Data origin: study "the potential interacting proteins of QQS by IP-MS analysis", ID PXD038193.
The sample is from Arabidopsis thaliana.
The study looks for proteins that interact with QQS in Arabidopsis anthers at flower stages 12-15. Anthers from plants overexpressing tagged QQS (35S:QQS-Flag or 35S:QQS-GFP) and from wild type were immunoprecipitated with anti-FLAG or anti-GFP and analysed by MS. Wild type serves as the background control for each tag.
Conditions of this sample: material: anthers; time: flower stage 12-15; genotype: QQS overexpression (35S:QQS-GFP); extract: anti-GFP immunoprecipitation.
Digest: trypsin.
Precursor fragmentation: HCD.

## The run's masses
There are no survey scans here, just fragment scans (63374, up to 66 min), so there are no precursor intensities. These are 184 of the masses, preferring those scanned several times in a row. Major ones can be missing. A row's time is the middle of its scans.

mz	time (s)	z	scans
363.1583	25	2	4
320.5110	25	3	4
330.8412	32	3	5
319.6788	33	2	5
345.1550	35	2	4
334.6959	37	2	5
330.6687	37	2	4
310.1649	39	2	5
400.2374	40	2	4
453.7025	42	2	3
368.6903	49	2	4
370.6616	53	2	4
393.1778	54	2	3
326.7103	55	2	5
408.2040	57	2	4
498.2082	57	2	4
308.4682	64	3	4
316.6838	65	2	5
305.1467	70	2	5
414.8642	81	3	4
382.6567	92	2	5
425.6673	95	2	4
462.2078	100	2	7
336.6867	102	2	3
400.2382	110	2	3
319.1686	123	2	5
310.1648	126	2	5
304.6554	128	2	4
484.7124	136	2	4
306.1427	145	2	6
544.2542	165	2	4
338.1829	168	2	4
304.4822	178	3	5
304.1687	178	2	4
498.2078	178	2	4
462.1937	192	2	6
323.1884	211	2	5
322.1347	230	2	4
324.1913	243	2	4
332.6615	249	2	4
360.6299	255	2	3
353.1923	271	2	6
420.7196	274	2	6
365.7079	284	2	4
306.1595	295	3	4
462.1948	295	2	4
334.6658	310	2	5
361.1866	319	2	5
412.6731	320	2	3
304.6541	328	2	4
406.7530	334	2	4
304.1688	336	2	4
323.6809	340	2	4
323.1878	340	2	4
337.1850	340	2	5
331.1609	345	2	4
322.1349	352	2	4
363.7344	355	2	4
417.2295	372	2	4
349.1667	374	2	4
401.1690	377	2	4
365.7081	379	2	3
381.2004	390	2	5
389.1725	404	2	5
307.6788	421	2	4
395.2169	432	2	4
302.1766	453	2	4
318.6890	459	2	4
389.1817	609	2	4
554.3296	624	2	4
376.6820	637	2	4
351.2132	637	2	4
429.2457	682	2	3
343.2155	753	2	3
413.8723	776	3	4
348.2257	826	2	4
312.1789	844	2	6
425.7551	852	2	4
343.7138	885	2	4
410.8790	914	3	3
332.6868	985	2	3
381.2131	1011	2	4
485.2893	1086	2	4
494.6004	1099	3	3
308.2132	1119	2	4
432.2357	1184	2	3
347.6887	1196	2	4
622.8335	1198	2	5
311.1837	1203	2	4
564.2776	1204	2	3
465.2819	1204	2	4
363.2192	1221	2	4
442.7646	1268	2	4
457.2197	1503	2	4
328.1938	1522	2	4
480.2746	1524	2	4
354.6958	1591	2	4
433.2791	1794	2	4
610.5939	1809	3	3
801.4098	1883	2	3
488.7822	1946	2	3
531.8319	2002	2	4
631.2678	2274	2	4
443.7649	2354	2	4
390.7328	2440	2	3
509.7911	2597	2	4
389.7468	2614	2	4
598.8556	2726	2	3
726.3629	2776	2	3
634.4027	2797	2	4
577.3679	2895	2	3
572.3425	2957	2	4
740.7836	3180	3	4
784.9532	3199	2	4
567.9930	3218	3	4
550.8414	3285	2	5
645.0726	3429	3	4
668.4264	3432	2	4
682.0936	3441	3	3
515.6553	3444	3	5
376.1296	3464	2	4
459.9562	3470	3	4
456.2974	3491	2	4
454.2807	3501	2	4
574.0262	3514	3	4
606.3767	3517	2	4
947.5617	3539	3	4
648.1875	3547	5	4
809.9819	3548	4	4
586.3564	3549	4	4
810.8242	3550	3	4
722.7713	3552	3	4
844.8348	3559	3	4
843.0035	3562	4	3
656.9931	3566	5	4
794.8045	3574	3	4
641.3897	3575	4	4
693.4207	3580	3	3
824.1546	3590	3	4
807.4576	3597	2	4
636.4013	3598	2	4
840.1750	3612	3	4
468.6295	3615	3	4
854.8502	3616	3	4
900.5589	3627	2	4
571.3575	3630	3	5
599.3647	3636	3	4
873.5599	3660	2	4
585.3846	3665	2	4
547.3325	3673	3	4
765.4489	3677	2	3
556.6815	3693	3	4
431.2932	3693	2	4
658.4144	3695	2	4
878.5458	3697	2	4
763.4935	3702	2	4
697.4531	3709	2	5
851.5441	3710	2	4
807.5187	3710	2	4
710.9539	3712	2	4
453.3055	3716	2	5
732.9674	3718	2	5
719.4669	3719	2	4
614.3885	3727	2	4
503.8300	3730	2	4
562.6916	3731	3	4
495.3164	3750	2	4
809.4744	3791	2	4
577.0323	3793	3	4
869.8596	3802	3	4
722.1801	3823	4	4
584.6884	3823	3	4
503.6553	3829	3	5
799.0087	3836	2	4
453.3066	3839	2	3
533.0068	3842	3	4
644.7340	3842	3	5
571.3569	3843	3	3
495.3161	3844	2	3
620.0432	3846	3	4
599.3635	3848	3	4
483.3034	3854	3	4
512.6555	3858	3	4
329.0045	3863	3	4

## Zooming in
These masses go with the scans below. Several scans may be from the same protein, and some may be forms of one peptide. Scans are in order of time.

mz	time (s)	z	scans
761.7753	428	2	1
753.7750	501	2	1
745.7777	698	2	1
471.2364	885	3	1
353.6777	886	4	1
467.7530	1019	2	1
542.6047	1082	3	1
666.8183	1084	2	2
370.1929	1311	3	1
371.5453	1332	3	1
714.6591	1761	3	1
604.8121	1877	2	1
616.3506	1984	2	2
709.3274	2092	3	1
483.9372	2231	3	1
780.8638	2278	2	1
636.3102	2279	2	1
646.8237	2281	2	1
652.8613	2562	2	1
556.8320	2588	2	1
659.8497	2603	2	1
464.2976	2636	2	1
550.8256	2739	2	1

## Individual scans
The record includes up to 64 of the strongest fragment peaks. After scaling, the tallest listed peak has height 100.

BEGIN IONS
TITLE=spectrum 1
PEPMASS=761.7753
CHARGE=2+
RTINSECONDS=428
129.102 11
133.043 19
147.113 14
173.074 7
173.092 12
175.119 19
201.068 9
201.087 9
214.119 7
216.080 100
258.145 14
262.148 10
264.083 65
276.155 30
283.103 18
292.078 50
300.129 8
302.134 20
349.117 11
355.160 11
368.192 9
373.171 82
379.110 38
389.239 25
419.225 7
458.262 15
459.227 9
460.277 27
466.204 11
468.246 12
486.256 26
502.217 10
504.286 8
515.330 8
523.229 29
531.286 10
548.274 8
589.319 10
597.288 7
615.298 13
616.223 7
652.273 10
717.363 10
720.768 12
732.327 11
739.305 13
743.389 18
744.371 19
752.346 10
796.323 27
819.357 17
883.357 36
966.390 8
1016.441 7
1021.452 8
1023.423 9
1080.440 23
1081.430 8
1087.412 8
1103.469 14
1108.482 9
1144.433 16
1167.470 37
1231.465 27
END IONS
Plausible peptides:
1) C(+57.02)MSGGM(+15.99)SGSEGGM(+15.99)SR, probability 0.99
Protein: Tapetal oleosin GRP-17 (GRP17, Q9LY09)
Fragment annotation: 175.119 [y1]; 262.148 [y2]; 466.204 [y4]; 523.229 [y5]; 652.273 [y6]; 739.305 [y7]; 796.323 [y8]; 883.357 [y9]; 1087.412 [y11]; 1144.433 [y12]; 1231.465 [y13]; 292.078 [b2]; 379.110 [b3]; 459.227 [y5-CH4SO]; 732.327 [y8-CH4SO]; 819.357 [y9-CH4SO]; 966.390 [y10-CH4SO]; 1080.440 [y12-CH4SO]; 1167.470 [y13-CH4SO]; 133.043 [a1]; 264.083 [a2]; 349.117 [internal SGGM(+15.99)]

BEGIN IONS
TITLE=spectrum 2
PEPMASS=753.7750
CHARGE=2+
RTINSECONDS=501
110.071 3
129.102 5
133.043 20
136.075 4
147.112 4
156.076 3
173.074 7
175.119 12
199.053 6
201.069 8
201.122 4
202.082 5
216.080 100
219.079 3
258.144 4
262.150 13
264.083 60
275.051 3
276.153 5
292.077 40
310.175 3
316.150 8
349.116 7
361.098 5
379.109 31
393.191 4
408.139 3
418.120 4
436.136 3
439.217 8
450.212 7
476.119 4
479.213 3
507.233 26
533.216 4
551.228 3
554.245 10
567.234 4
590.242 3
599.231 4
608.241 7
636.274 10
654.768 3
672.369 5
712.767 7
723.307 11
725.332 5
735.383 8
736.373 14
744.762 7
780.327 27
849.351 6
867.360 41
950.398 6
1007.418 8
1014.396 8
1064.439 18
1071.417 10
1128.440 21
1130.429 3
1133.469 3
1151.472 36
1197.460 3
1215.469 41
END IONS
Against scan 1, the neutral mass is about 16.00 Da lighter. The peaks in common include scan 1's b2, b3, y1 and y2. Shifted by that mass: that scan's y4 to 450.212, y5 to 507.233, y6 to 636.274, y7 to 723.307, y8 to 780.327.
Plausible peptides:
1) C(+57.02)MSGGM(+15.99)SGSEGGMSR, probability 0.99
Protein: Tapetal oleosin GRP-17 (GRP17, Q9LY09)
Fragment annotation: 175.119 [y1]; 262.150 [y2]; 393.191 [y3]; 450.212 [y4]; 507.233 [y5]; 636.274 [y6]; 723.307 [y7]; 780.327 [y8]; 867.360 [y9]; 1014.396 [y10]; 1071.417 [y11]; 1128.440 [y12]; 1215.469 [y13]; 608.241 [y13 2+]; 292.077 [b2]; 379.109 [b3]; 849.351 [y9-H2O]; 950.398 [y10-CH4SO]; 1007.418 [y11-CH4SO]; 1064.439 [y12-CH4SO]; 1151.472 [y13-CH4SO]; 1197.460 [y13-H2O]; 599.231 [y13-H2O 2+]; 361.098 [b3-H2O]; 418.120 [b4-H2O]; 133.043 [a1]; 264.083 [a2]; 744.762 [p-H2O 2+]; 201.069 [internal MS-H2O]; 202.082 [internal SGG]; 219.079 [internal MS]; 349.116 [internal SGGM(+15.99)]

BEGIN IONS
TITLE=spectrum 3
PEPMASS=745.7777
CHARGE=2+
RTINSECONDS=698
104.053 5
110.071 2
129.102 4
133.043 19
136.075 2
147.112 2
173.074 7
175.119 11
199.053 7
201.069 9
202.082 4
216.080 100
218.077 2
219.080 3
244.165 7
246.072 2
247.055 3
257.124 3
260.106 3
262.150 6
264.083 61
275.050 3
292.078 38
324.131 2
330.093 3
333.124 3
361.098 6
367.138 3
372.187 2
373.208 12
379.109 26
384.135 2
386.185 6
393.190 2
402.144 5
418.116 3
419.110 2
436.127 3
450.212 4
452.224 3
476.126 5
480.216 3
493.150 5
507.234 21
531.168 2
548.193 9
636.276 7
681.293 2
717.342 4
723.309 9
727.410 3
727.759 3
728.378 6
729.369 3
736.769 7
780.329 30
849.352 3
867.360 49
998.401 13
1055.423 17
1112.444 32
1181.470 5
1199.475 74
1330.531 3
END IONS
Against scan 2, the neutral mass is about 15.99 Da lighter. Shared peaks include scan 2's y2, y3, y4, y5, y6, y7, y8 and y9. Moved by the same mass: that scan's y10 to 998.401, y11 to 1055.423, y12 to 1112.444, y13 to 1199.475.
Plausible peptides:
1) C(+57.02)MSGGMSGSEGGMSR, probability 0.99
Protein: Tapetal oleosin GRP-17 (GRP17, Q9LY09)
Fragment annotation: 175.119 [y1]; 262.150 [y2]; 393.190 [y3]; 450.212 [y4]; 507.234 [y5]; 636.276 [y6]; 723.309 [y7]; 780.329 [y8]; 867.360 [y9]; 998.401 [y10]; 1055.423 [y11]; 1112.444 [y12]; 1199.475 [y13]; 292.078 [b2]; 379.109 [b3]; 436.127 [b4]; 493.150 [b5]; 849.352 [y9-H2O]; 1181.470 [y13-H2O]; 361.098 [b3-H2O]; 418.116 [b4-H2O]; 133.043 [a1]; 264.083 [a2]; 736.769 [p-H2O 2+]; 201.069 [internal MS-H2O]; 202.082 [internal SGG]; 219.080 [internal MS]; 333.124 [internal MSGG]; 104.053 [imm. M]

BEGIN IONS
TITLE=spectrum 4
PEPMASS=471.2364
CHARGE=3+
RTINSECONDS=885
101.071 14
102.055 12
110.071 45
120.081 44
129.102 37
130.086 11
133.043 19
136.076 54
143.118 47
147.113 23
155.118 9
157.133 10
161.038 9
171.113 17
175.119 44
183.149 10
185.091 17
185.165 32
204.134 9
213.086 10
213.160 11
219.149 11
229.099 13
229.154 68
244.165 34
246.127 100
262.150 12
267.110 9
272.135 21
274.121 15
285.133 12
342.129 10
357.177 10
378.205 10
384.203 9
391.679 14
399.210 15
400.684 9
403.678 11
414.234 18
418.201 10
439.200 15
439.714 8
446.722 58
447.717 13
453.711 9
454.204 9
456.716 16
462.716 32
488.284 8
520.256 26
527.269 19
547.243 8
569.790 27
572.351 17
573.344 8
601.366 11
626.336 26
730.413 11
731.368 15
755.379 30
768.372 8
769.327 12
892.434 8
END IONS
Plausible peptides:
1) C(+57.02)IVFHEVQHSR, probability 0.99
Protein: Eukaryotic translation initiation factor 3 subunit C (TIF3C1, O49160)
Fragment annotation: 175.119 [y1]; 262.150 [y2]; 399.210 [y3]; 527.269 [y4]; 626.336 [y5]; 755.379 [y6]; 892.434 [y7]; 446.722 [y7 2+]; 569.790 [y9 2+]; 274.121 [b2]; 520.256 [b4]; 133.043 [a1]; 246.127 [a2]; 357.177 [internal EVQ]; 384.203 [internal VFH]; 101.071 [imm. Q]; 102.055 [imm. E]; 110.071 [imm. H]; 120.081 [imm. F]

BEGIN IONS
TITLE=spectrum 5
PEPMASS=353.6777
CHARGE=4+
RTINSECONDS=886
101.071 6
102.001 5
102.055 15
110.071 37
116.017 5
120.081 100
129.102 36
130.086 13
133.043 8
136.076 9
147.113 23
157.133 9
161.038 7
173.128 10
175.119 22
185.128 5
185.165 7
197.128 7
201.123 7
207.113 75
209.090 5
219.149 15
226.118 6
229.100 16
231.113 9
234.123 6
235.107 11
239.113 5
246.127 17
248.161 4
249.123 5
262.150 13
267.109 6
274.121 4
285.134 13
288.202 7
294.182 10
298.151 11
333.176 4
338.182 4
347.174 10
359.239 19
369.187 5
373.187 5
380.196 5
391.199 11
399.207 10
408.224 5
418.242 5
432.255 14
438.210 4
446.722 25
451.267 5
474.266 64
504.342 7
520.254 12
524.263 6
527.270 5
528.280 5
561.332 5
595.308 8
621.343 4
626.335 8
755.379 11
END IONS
The same neutral mass as scan 4, in a different charge state and at about the same time. Shared peaks include scan 4's b4, y1, y2, y3, y4, y5, y6 and y7 2+.
Plausible peptides:
1) C(+57.02)IVFHEVQHSR, probability 0.99
Protein: Eukaryotic translation initiation factor 3 subunit C (TIF3C1, O49160)
Fragment annotation: 175.119 [y1]; 262.150 [y2]; 399.207 [y3]; 527.270 [y4]; 626.335 [y5]; 755.379 [y6]; 446.722 [y7 2+]; 298.151 [y7 3+]; 347.174 [y8 3+]; 380.196 [y9 3+]; 274.121 [b2]; 373.187 [b3]; 520.254 [b4]; 369.187 [y6-H2O 2+]; 438.210 [y7-NH3 2+]; 133.043 [a1]; 246.127 [a2]; 101.071 [imm. Q]; 102.055 [imm. E]; 110.071 [imm. H]; 120.081 [imm. F]

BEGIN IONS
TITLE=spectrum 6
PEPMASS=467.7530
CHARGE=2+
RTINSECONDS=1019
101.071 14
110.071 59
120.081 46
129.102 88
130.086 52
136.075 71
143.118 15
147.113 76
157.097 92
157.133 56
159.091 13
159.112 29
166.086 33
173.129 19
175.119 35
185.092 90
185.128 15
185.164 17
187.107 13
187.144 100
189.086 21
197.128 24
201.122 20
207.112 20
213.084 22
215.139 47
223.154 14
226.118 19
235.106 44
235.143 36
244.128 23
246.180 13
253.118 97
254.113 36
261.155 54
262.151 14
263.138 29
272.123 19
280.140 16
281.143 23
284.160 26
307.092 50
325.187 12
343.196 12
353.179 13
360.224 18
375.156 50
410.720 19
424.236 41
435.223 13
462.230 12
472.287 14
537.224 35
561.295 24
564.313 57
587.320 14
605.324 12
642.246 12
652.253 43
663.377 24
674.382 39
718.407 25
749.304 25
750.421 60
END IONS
Plausible peptides:
1) SPSVGFVNK, probability 0.99
Protein: Ubiquitin-conjugating enzyme E2 6 (UBC6, P42750)
Fragment annotation: 147.113 [y1]; 261.155 [y2]; 360.224 [y3]; 564.313 [y5]; 663.377 [y6]; 424.236 [y8 2+]; 185.092 [b2]; 272.123 [b3]; 129.102 [y1-H2O]; 130.086 [y1-NH3]; 343.196 [y3-NH3]; 254.113 [b3-H2O]; 353.179 [b4-H2O]; 157.097 [a2]; 244.128 [a3]; 284.160 [internal PSV]; 587.320 [internal PSVGFV]; 120.081 [imm. F]

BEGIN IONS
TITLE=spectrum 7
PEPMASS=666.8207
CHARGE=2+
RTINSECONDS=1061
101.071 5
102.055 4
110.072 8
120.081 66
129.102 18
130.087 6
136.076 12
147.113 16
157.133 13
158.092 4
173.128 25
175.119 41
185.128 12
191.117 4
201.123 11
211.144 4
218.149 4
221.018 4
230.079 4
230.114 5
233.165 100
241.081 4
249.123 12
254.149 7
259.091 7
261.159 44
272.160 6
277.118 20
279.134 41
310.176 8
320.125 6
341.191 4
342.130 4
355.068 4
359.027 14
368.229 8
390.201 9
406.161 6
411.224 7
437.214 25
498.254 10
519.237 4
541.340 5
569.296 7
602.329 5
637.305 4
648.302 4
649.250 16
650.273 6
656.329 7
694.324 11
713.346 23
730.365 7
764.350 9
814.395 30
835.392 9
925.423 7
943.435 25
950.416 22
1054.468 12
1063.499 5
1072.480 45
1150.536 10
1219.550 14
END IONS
Plausible peptides:
1) IFEETGSASTYK, probability 0.99
Protein: Mitochondrial import inner membrane translocase subunit TIM44-2 (TIM44-2, Q5XF06)
Fragment annotation: 147.113 [y1]; 310.176 [y2]; 411.224 [y3]; 498.254 [y4]; 569.296 [y5]; 656.329 [y6]; 713.346 [y7]; 814.395 [y8]; 943.435 [y9]; 1072.480 [y10]; 1219.550 [y11]; 261.159 [b2]; 390.201 [b3]; 519.237 [b4]; 764.350 [b7]; 835.392 [b8]; 129.102 [y1-H2O]; 130.087 [y1-NH3]; 925.423 [y9-H2O]; 1054.468 [y10-H2O]; 233.165 [a2]; 241.081 [internal EE-H2O]; 249.123 [internal FE-CO]; 259.091 [internal EE]; 277.118 [internal FE]; 406.161 [internal FEE]; 102.055 [imm. E]; 120.081 [imm. F]; 136.076 [imm. Y]

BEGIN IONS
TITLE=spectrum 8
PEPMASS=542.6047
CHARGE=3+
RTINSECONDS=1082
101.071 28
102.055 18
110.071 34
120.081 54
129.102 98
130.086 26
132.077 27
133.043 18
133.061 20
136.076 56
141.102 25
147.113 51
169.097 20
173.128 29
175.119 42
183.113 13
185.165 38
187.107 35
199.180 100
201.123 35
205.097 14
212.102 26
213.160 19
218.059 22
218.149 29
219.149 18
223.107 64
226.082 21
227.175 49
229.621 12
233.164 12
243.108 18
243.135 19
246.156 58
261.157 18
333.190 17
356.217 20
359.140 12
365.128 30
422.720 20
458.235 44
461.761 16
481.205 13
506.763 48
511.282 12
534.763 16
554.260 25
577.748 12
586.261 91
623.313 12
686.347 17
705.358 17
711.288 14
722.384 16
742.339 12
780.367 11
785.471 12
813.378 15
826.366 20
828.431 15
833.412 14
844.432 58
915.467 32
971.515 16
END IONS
Plausible peptides:
1) LLEVPNM(+15.99)AANSHDAK, probability 0.99
Protein: Eukaryotic translation initiation factor 3 subunit C (TIF3C1, O49160)
Fragment annotation: 147.113 [y1]; 218.149 [y2]; 742.339 [y7]; 813.378 [y8]; 586.261 [y11 2+]; 227.175 [b2]; 356.217 [b3]; 129.102 [y1-H2O]; 130.086 [y1-NH3]; 201.123 [y2-NH3]; 554.260 [y11-CH4SO 2+]; 577.748 [y11-NH3 2+]; 199.180 [a2]; 359.140 [internal PNM(+15.99)]; 102.055 [imm. E]; 110.071 [imm. H]

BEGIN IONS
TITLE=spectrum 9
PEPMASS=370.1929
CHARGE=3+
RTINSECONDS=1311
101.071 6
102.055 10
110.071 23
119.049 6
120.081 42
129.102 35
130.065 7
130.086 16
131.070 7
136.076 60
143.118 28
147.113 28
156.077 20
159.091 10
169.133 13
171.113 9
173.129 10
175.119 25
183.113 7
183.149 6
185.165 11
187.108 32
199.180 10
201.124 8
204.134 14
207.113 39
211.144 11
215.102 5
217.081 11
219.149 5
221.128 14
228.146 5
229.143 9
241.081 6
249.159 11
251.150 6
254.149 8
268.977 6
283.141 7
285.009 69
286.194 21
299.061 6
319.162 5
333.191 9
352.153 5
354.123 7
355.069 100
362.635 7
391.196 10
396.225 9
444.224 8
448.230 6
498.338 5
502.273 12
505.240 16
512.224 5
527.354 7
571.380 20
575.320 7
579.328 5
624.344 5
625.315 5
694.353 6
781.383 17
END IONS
Plausible peptides:
1) LDVSDEFKR, probability 0.90
Protein: EH domain-containing protein 1 (EHD1, Q94CF0)
Fragment annotation: 175.119 [y1]; 579.328 [y4]; 694.353 [y5]; 781.383 [y6]; 391.196 [y6 2+]; 201.124 [a2]; 102.055 [imm. E]; 120.081 [imm. F]

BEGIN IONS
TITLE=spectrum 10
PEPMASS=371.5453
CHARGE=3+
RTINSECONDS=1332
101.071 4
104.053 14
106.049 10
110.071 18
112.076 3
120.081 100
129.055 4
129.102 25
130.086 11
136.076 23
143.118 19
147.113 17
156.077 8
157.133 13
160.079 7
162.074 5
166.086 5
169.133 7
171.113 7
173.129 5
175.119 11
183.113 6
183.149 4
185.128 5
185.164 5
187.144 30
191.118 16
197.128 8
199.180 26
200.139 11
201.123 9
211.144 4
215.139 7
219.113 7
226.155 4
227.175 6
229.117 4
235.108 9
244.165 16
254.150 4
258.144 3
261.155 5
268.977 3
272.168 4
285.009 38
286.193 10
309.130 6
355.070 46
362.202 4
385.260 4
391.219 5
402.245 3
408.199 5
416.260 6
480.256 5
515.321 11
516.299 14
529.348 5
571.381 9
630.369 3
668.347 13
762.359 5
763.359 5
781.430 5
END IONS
Plausible peptides:
1) FALIGNHVNK, probability 0.99
Protein: Replication factor C subunit 5 (RFC5, Q9CAQ8)
Fragment annotation: 147.113 [y1]; 261.155 [y2]; 668.347 [y6]; 781.430 [y7]; 391.219 [y7 2+]; 219.113 [b2]; 129.102 [y1-H2O]; 130.086 [y1-NH3]; 480.256 [y4-NH3]; 191.118 [a2]; 309.130 [internal GNH]; 408.199 [internal GNHV]; 110.071 [imm. H]; 120.081 [imm. F]

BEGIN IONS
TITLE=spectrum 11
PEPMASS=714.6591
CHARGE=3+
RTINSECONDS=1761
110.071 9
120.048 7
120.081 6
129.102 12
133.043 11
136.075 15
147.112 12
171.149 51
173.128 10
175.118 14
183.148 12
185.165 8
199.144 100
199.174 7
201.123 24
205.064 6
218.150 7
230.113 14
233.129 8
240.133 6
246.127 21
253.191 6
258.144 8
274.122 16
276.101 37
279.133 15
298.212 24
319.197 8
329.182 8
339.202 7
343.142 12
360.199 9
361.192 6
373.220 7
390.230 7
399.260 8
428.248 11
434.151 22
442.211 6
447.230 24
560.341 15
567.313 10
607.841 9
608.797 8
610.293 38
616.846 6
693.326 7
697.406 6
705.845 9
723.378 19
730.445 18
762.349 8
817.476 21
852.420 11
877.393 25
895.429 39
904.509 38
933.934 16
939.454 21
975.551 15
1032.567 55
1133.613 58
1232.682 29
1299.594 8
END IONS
Plausible peptides:
1) AGM(+15.99)ITESHSC(+57.02)LSELYSGQR, probability 0.99
Protein: Eukaryotic translation initiation factor 3 subunit C (TIF3C1, O49160)
Fragment annotation: 175.118 [y1]; 360.199 [y3]; 447.230 [y4]; 610.293 [y5]; 723.378 [y6]; 852.420 [y7]; 939.454 [y8]; 1299.594 [y11]; 762.349 [y13 2+]; 877.393 [y15 2+]; 933.934 [y16 2+]; 276.101 [b3]; 693.326 [p-CH4SO 3+]; 110.071 [imm. H]; 133.043 [imm. C(cam)]; 136.075 [imm. Y]

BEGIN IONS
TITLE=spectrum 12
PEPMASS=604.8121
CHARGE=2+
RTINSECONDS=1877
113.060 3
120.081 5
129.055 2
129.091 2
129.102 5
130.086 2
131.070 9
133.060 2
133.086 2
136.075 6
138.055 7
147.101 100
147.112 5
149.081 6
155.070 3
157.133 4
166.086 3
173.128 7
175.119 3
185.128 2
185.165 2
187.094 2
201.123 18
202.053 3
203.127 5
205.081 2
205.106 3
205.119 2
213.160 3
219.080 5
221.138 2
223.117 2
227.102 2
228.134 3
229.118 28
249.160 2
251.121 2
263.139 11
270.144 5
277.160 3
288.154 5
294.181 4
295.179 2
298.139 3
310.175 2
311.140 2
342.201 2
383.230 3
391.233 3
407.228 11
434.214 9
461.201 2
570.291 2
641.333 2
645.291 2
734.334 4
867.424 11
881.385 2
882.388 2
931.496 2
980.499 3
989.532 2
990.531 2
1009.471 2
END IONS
Plausible peptides:
1) VELPEAYPYK, probability 0.99
Protein: Ubiquitin-conjugating enzyme E2 6 (UBC6, P42750)
Fragment annotation: 147.112 [y1]; 310.175 [y2]; 407.228 [y3]; 570.291 [y4]; 641.333 [y5]; 867.424 [y7]; 434.214 [y7 2+]; 980.499 [y8]; 229.118 [b2]; 342.201 [b3]; 129.102 [y1-H2O]; 130.086 [y1-NH3]; 201.123 [a2]; 298.139 [internal PEA]; 461.201 [internal PEAY]; 136.075 [imm. Y]

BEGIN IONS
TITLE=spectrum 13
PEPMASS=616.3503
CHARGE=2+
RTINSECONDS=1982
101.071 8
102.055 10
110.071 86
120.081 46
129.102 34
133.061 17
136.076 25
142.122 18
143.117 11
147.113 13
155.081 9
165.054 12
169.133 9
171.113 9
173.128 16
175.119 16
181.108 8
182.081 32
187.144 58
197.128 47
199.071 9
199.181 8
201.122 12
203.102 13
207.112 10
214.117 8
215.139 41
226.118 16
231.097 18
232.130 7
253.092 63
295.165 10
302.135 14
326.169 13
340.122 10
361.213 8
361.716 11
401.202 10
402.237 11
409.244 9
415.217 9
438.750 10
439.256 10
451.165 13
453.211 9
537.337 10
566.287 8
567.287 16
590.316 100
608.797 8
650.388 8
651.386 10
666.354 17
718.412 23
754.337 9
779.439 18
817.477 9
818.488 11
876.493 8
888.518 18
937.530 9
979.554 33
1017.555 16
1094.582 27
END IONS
Plausible peptides:
1) ITEAVKPPTLY, probability 0.99
Protein: Eukaryotic translation initiation factor 3 subunit C (TIF3C1, O49160)
Fragment annotation: 182.081 [y1]; 295.165 [y2]; 590.316 [y5]; 718.412 [y6]; 817.477 [y7]; 409.244 [y7 2+]; 888.518 [y8]; 1017.555 [y9]; 215.139 [b2]; 415.217 [b4]; 937.530 [b9]; 197.128 [b2-H2O]; 326.169 [b3-H2O]; 361.213 [b7-H2O 2+]; 187.144 [a2]; 302.135 [internal TEA]; 401.202 [internal TEAV]; 102.055 [imm. E]; 136.076 [imm. Y]

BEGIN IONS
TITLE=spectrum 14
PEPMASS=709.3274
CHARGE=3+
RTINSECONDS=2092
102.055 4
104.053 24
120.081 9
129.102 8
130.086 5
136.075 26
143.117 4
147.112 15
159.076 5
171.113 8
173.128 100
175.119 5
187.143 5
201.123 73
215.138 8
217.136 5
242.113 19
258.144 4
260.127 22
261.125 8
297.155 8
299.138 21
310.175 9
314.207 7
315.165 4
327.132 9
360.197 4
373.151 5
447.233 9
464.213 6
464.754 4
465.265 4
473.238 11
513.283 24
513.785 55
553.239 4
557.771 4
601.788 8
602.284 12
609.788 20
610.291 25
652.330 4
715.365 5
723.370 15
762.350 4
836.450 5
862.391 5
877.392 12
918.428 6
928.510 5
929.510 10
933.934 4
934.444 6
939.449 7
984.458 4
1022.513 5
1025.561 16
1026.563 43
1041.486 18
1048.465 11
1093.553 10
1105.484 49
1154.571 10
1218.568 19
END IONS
Relative to scan 11, the neutral mass is about 16.00 Da lighter. Recurring here: that scan's y3, y4, y5, y6, y8, y13 2+, y15 2+ and y16 2+.
Plausible peptides:
1) AGMITESHSC(+57.02)LSELYSGQR, probability 0.99
Protein: Eukaryotic translation initiation factor 3 subunit C (TIF3C1, O49160)
Fragment annotation: 175.119 [y1]; 360.197 [y3]; 447.233 [y4]; 610.291 [y5]; 723.370 [y6]; 939.449 [y8]; 762.350 [y13 2+]; 877.392 [y15 2+]; 933.934 [y16 2+]; 102.055 [imm. E]; 104.053 [imm. M]; 136.075 [imm. Y]

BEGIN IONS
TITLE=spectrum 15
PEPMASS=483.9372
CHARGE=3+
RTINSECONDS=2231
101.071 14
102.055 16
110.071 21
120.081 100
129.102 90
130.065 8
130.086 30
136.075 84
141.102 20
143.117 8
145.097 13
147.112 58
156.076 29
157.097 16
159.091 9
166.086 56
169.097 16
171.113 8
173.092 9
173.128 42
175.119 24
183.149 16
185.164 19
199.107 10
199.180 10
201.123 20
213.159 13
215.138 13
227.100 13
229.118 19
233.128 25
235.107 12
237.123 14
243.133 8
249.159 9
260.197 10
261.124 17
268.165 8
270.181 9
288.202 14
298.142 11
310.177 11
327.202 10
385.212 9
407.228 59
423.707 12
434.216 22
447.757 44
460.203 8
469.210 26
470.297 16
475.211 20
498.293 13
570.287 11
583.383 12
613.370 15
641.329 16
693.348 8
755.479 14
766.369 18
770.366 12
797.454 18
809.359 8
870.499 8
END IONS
Compared with scan 12, the neutral mass is about 241.18 Da heavier. Recurring here: scan 12's y1, y2, y3, y4, y5 and y7 2+. Moved by the same mass: that scan's b2 to 470.297 (b4 here), b3 to 583.383 (b5 here).
Plausible peptides:
1) IKVELPEAYPYK, probability 0.99
Protein: Ubiquitin-conjugating enzyme E2 6 (UBC6, P42750)
Fragment annotation: 147.112 [y1]; 310.177 [y2]; 407.228 [y3]; 570.287 [y4]; 641.329 [y5]; 770.366 [y6]; 434.216 [y7 2+]; 470.297 [b4]; 583.383 [b5]; 129.102 [y1-H2O]; 130.086 [y1-NH3]; 298.142 [internal PEA]; 102.055 [imm. E]; 136.075 [imm. Y]

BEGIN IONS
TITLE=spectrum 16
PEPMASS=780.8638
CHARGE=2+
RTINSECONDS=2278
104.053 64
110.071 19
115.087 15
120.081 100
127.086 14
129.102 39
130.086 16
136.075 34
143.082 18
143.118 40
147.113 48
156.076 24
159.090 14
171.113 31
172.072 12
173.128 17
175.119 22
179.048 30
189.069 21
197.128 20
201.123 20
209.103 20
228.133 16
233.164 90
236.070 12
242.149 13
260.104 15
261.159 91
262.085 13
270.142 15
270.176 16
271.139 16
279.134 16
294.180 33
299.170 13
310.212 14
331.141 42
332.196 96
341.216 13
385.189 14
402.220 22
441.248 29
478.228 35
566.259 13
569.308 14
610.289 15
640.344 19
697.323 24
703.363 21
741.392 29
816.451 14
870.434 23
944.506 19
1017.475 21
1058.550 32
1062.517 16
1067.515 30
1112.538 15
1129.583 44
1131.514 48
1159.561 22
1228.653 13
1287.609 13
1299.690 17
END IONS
Plausible peptides:
1) AAMGVNM(+15.99)ETAQFFK, probability 0.99
Protein: V-type proton ATPase subunit B3 (VHA-B3, Q8W4E2) (or a close relative)
Fragment annotation: 147.113 [y1]; 294.180 [y2]; 441.248 [y3]; 569.308 [y4]; 640.344 [y5]; 741.392 [y6]; 870.434 [y7]; 1017.475 [y8]; 1131.514 [y9]; 566.259 [y9 2+]; 1287.609 [y11]; 143.082 [b2]; 331.141 [b4]; 129.102 [y1-H2O]; 130.086 [y1-NH3]; 1067.515 [y9-CH4SO]; 115.087 [a2]; 260.104 [internal AMG]; 271.139 [internal GVN]; 104.053 [imm. M]; 120.081 [imm. F]

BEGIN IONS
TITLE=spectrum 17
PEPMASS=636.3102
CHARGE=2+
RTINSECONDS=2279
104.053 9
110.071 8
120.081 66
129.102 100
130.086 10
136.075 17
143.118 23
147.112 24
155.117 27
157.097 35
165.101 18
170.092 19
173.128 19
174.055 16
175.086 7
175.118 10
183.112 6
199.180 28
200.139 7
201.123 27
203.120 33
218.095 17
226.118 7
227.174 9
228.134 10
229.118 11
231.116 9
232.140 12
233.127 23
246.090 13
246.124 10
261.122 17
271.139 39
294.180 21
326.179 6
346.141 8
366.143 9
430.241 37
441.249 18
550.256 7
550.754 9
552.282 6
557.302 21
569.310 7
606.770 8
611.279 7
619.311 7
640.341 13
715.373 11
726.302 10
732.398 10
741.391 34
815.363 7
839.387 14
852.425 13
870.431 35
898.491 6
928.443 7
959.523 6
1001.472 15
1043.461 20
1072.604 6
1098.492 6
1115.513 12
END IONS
Against scan 16, the neutral mass is about 289.11 Da lighter. Shared peaks include that scan's y1, y2, y3, y4, y5, y6 and y7.
Plausible peptides:
1) GVNMETAQFFK, probability 0.99
Protein: V-type proton ATPase subunit B3 (VHA-B3, Q8W4E2) (or a close relative)
Fragment annotation: 147.112 [y1]; 294.180 [y2]; 441.249 [y3]; 569.310 [y4]; 640.341 [y5]; 741.391 [y6]; 870.431 [y7]; 1001.472 [y8]; 1115.513 [y9]; 157.097 [b2]; 271.139 [b3]; 130.086 [y1-NH3]; 552.282 [y4-NH3]; 852.425 [y7-H2O]; 1098.492 [y9-NH3]; 129.102 [a2]; 218.095 [internal NM-CO]; 246.090 [internal NM]; 104.053 [imm. M]; 120.081 [imm. F]

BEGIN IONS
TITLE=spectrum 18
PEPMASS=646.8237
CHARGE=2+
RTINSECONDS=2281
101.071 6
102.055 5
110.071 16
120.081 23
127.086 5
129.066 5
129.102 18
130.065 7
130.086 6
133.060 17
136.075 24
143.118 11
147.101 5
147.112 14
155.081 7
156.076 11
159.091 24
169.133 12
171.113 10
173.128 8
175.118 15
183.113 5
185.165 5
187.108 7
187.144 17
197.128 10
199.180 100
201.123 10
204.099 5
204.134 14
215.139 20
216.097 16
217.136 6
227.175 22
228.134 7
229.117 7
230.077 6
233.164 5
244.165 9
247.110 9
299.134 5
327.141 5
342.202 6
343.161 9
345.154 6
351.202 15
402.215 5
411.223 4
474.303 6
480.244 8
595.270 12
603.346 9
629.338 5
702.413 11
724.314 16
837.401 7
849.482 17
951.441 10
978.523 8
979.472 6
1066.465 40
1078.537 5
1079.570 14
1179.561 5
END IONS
Plausible peptides:
1) LIDNLEDEFGK, probability 0.99
Protein: EH domain-containing protein 1 (EHD1, Q94CF0)
Fragment annotation: 147.112 [y1]; 204.134 [y2]; 351.202 [y3]; 480.244 [y4]; 595.270 [y5]; 724.314 [y6]; 837.401 [y7]; 951.441 [y8]; 1066.465 [y9]; 1179.561 [y10]; 227.175 [b2]; 342.202 [b3]; 129.102 [y1-H2O]; 130.086 [y1-NH3]; 187.108 [y2-NH3]; 199.180 [a2]; 343.161 [internal IDN]; 102.055 [imm. E]; 120.081 [imm. F]

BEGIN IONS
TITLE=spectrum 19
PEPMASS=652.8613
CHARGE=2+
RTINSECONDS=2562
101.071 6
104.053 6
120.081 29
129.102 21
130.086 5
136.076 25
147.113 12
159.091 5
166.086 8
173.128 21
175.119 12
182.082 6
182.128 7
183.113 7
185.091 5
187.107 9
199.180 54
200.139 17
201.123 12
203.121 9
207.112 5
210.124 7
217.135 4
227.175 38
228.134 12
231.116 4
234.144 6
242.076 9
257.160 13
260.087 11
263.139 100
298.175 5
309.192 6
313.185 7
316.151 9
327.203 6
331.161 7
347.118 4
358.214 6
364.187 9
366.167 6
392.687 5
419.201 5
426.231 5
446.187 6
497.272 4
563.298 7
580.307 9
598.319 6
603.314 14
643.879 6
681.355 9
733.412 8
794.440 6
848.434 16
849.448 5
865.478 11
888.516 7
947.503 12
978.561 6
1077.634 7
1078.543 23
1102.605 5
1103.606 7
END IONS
Plausible peptides:
1) IIMVDGLSSEIK, probability 0.99
Protein: Putative RNA polymerase II subunit B1 CTD phosphatase RPAP2 homolog (At5g26760, F4K1B1)
Fragment annotation: 147.113 [y1]; 563.298 [y5]; 733.412 [y7]; 848.434 [y8]; 947.503 [y9]; 1078.543 [y10]; 227.175 [b2]; 358.214 [b3]; 129.102 [y1-H2O]; 130.086 [y1-NH3]; 199.180 [a2]; 104.053 [imm. M]

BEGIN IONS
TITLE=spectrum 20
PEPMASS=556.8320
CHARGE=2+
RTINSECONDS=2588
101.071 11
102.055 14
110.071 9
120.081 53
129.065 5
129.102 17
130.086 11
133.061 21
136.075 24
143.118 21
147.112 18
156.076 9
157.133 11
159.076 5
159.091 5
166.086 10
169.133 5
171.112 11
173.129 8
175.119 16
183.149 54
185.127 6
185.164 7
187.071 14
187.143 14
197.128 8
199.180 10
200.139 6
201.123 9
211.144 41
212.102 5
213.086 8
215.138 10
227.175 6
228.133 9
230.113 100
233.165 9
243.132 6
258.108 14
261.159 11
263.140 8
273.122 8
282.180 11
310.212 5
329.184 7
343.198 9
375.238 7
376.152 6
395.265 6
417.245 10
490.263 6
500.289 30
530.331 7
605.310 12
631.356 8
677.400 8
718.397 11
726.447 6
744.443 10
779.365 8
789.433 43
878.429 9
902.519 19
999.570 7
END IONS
Plausible peptides:
1) LPIAISELEK, probability 0.99
Protein: Putative RNA polymerase II subunit B1 CTD phosphatase RPAP2 homolog (At5g26760, F4K1B1)
Fragment annotation: 147.112 [y1]; 605.310 [y5]; 718.397 [y6]; 789.433 [y7]; 902.519 [y8]; 999.570 [y9]; 500.289 [y9 2+]; 211.144 [b2]; 395.265 [b4]; 129.102 [y1-H2O]; 130.086 [y1-NH3]; 183.149 [a2]; 282.180 [internal PIA]; 102.055 [imm. E]

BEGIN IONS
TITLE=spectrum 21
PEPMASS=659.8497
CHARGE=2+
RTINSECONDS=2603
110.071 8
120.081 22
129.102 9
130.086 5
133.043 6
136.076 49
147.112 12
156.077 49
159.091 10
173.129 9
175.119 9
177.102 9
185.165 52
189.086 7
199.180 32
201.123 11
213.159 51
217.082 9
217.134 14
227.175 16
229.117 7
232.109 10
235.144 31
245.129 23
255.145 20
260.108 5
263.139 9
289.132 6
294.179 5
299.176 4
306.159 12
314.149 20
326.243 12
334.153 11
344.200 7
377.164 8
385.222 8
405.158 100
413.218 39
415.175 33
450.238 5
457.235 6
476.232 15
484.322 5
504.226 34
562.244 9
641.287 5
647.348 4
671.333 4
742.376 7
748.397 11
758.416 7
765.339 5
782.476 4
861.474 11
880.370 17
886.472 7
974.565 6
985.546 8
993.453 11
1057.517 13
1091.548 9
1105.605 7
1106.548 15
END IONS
Plausible peptides:
1) LVLLDEADAMTK, probability 0.99
Protein: Replication factor C subunit 5 (RFC5, Q9CAQ8)
Fragment annotation: 147.112 [y1]; 450.238 [y4]; 765.339 [y7]; 880.370 [y8]; 993.453 [y9]; 213.159 [b2]; 326.243 [b3]; 129.102 [y1-H2O]; 130.086 [y1-NH3]; 185.165 [a2]

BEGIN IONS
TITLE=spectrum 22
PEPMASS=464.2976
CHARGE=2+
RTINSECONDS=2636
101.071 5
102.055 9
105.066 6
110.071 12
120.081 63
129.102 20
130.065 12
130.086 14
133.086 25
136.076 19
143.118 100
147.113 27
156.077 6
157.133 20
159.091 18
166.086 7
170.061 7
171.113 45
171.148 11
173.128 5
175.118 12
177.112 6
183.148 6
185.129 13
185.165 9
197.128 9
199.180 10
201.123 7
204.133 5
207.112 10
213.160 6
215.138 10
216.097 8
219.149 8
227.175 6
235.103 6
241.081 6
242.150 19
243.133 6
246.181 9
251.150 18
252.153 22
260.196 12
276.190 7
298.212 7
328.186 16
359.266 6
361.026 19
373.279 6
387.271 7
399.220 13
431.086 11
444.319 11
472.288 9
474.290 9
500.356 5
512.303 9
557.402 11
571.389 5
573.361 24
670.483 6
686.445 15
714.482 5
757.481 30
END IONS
Plausible peptides:
1) GLAIVDIVK, probability 0.99
Protein: Replication factor C subunit 5 (RFC5, Q9CAQ8)
Fragment annotation: 147.113 [y1]; 246.181 [y2]; 359.266 [y3]; 474.290 [y4]; 573.361 [y5]; 686.445 [y6]; 757.481 [y7]; 171.113 [b2]; 242.150 [b3]; 129.102 [y1-H2O]; 130.086 [y1-NH3]; 143.118 [a2]; 298.212 [internal LAI]; 328.186 [internal IVD]; 399.220 [internal AIVD]

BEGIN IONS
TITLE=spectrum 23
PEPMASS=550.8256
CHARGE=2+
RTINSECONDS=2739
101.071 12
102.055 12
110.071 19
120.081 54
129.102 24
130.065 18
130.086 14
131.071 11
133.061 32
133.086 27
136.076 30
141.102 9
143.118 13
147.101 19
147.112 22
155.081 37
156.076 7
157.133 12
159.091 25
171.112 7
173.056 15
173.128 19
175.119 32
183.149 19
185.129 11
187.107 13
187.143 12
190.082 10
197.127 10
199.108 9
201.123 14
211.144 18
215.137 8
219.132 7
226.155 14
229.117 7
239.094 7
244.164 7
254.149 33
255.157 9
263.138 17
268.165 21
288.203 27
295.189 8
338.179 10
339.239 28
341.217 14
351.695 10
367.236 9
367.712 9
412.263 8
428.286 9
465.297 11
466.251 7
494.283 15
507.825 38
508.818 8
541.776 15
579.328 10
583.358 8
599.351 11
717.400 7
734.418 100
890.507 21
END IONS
Plausible peptides:
1) LPGVPTFTIR, probability 0.98
Protein: hypothetical protein (AXX17_At3g04040, A0A178V8E6)
Fragment annotation: 175.119 [y1]; 288.203 [y2]; 734.418 [y6]; 367.712 [y6 2+]; 890.507 [y8]; 494.283 [y9 2+]; 211.144 [b2]; 268.165 [b3]; 367.236 [b4]; 183.149 [a2]; 339.239 [a4]; 254.149 [internal PGV]; 120.081 [imm. F]

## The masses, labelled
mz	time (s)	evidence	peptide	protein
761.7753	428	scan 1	C(+57.02)MSGGM(+15.99)SGSEGGM(+15.99)SR	GRP17
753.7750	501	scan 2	C(+57.02)MSGGM(+15.99)SGSEGGMSR	GRP17
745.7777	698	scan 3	C(+57.02)MSGGMSGSEGGMSR	GRP17
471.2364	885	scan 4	C(+57.02)IVFHEVQHSR	TIF3C1
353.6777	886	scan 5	C(+57.02)IVFHEVQHSR	TIF3C1
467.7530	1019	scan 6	SPSVGFVNK	UBC6
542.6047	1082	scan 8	LLEVPNM(+15.99)AANSHDAK	TIF3C1
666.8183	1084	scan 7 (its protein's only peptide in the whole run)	IFEETGSASTYK	TIM44-2 (rests on one peptide)
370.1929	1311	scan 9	LDVSDEFKR	EHD1
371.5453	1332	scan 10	FALIGNHVNK	RFC5
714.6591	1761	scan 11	AGM(+15.99)ITESHSC(+57.02)LSELYSGQR	TIF3C1
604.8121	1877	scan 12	VELPEAYPYK	UBC6
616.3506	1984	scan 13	ITEAVKPPTLY	TIF3C1
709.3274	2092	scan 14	AGMITESHSC(+57.02)LSELYSGQR	TIF3C1
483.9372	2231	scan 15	IKVELPEAYPYK	UBC6
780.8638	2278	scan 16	AAMGVNM(+15.99)ETAQFFK	VHA-B3 (or a close relative)
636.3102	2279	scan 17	GVNMETAQFFK	VHA-B3 (or a close relative)
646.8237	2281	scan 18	LIDNLEDEFGK	EHD1
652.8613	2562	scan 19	IIMVDGLSSEIK	At5g26760
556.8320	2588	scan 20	LPIAISELEK	At5g26760
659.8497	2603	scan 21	LVLLDEADAMTK	RFC5
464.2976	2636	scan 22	GLAIVDIVK	RFC5
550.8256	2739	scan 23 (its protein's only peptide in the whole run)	LPGVPTFTIR	hypothetical protein (A0A178V8E6) (rests on one peptide)

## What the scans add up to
- Scans 4, 5, 8, 11, 13 and 14: 4 peptides of Eukaryotic translation initiation factor 3 subunit C (TIF3C1, O49160). These scans cover residues 99-109, 554-572, 623-637 and 768-778 of its 900 residues.
- Scans 6, 12 and 15: 3 peptides of Ubiquitin-conjugating enzyme E2 6 (UBC6, P42750). These scans cover residues 51-71 of its 183 residues.
- Scans 9 and 18: 2 peptides of EH domain-containing protein 1 (EHD1, Q94CF0). These scans cover residues 333-341 and 474-484 of its 545 residues.
- Scans 10, 21 and 22: 3 peptides of Replication factor C subunit 5 (RFC5, Q9CAQ8). These scans cover residues 141-152, 171-180 and 302-310 of its 369 residues.
- Scans 16 and 17: 2 peptides of V-type proton ATPase subunit B3 (VHA-B3, Q8W4E2). These scans cover residues 209-222 of its 487 residues. Each could also come from a close relative.
- Scans 19 and 20: 2 peptides of Putative RNA polymerase II subunit B1 CTD phosphatase RPAP2 homolog (At5g26760, F4K1B1). These scans cover residues 610-621 and 641-650 of its 735 residues.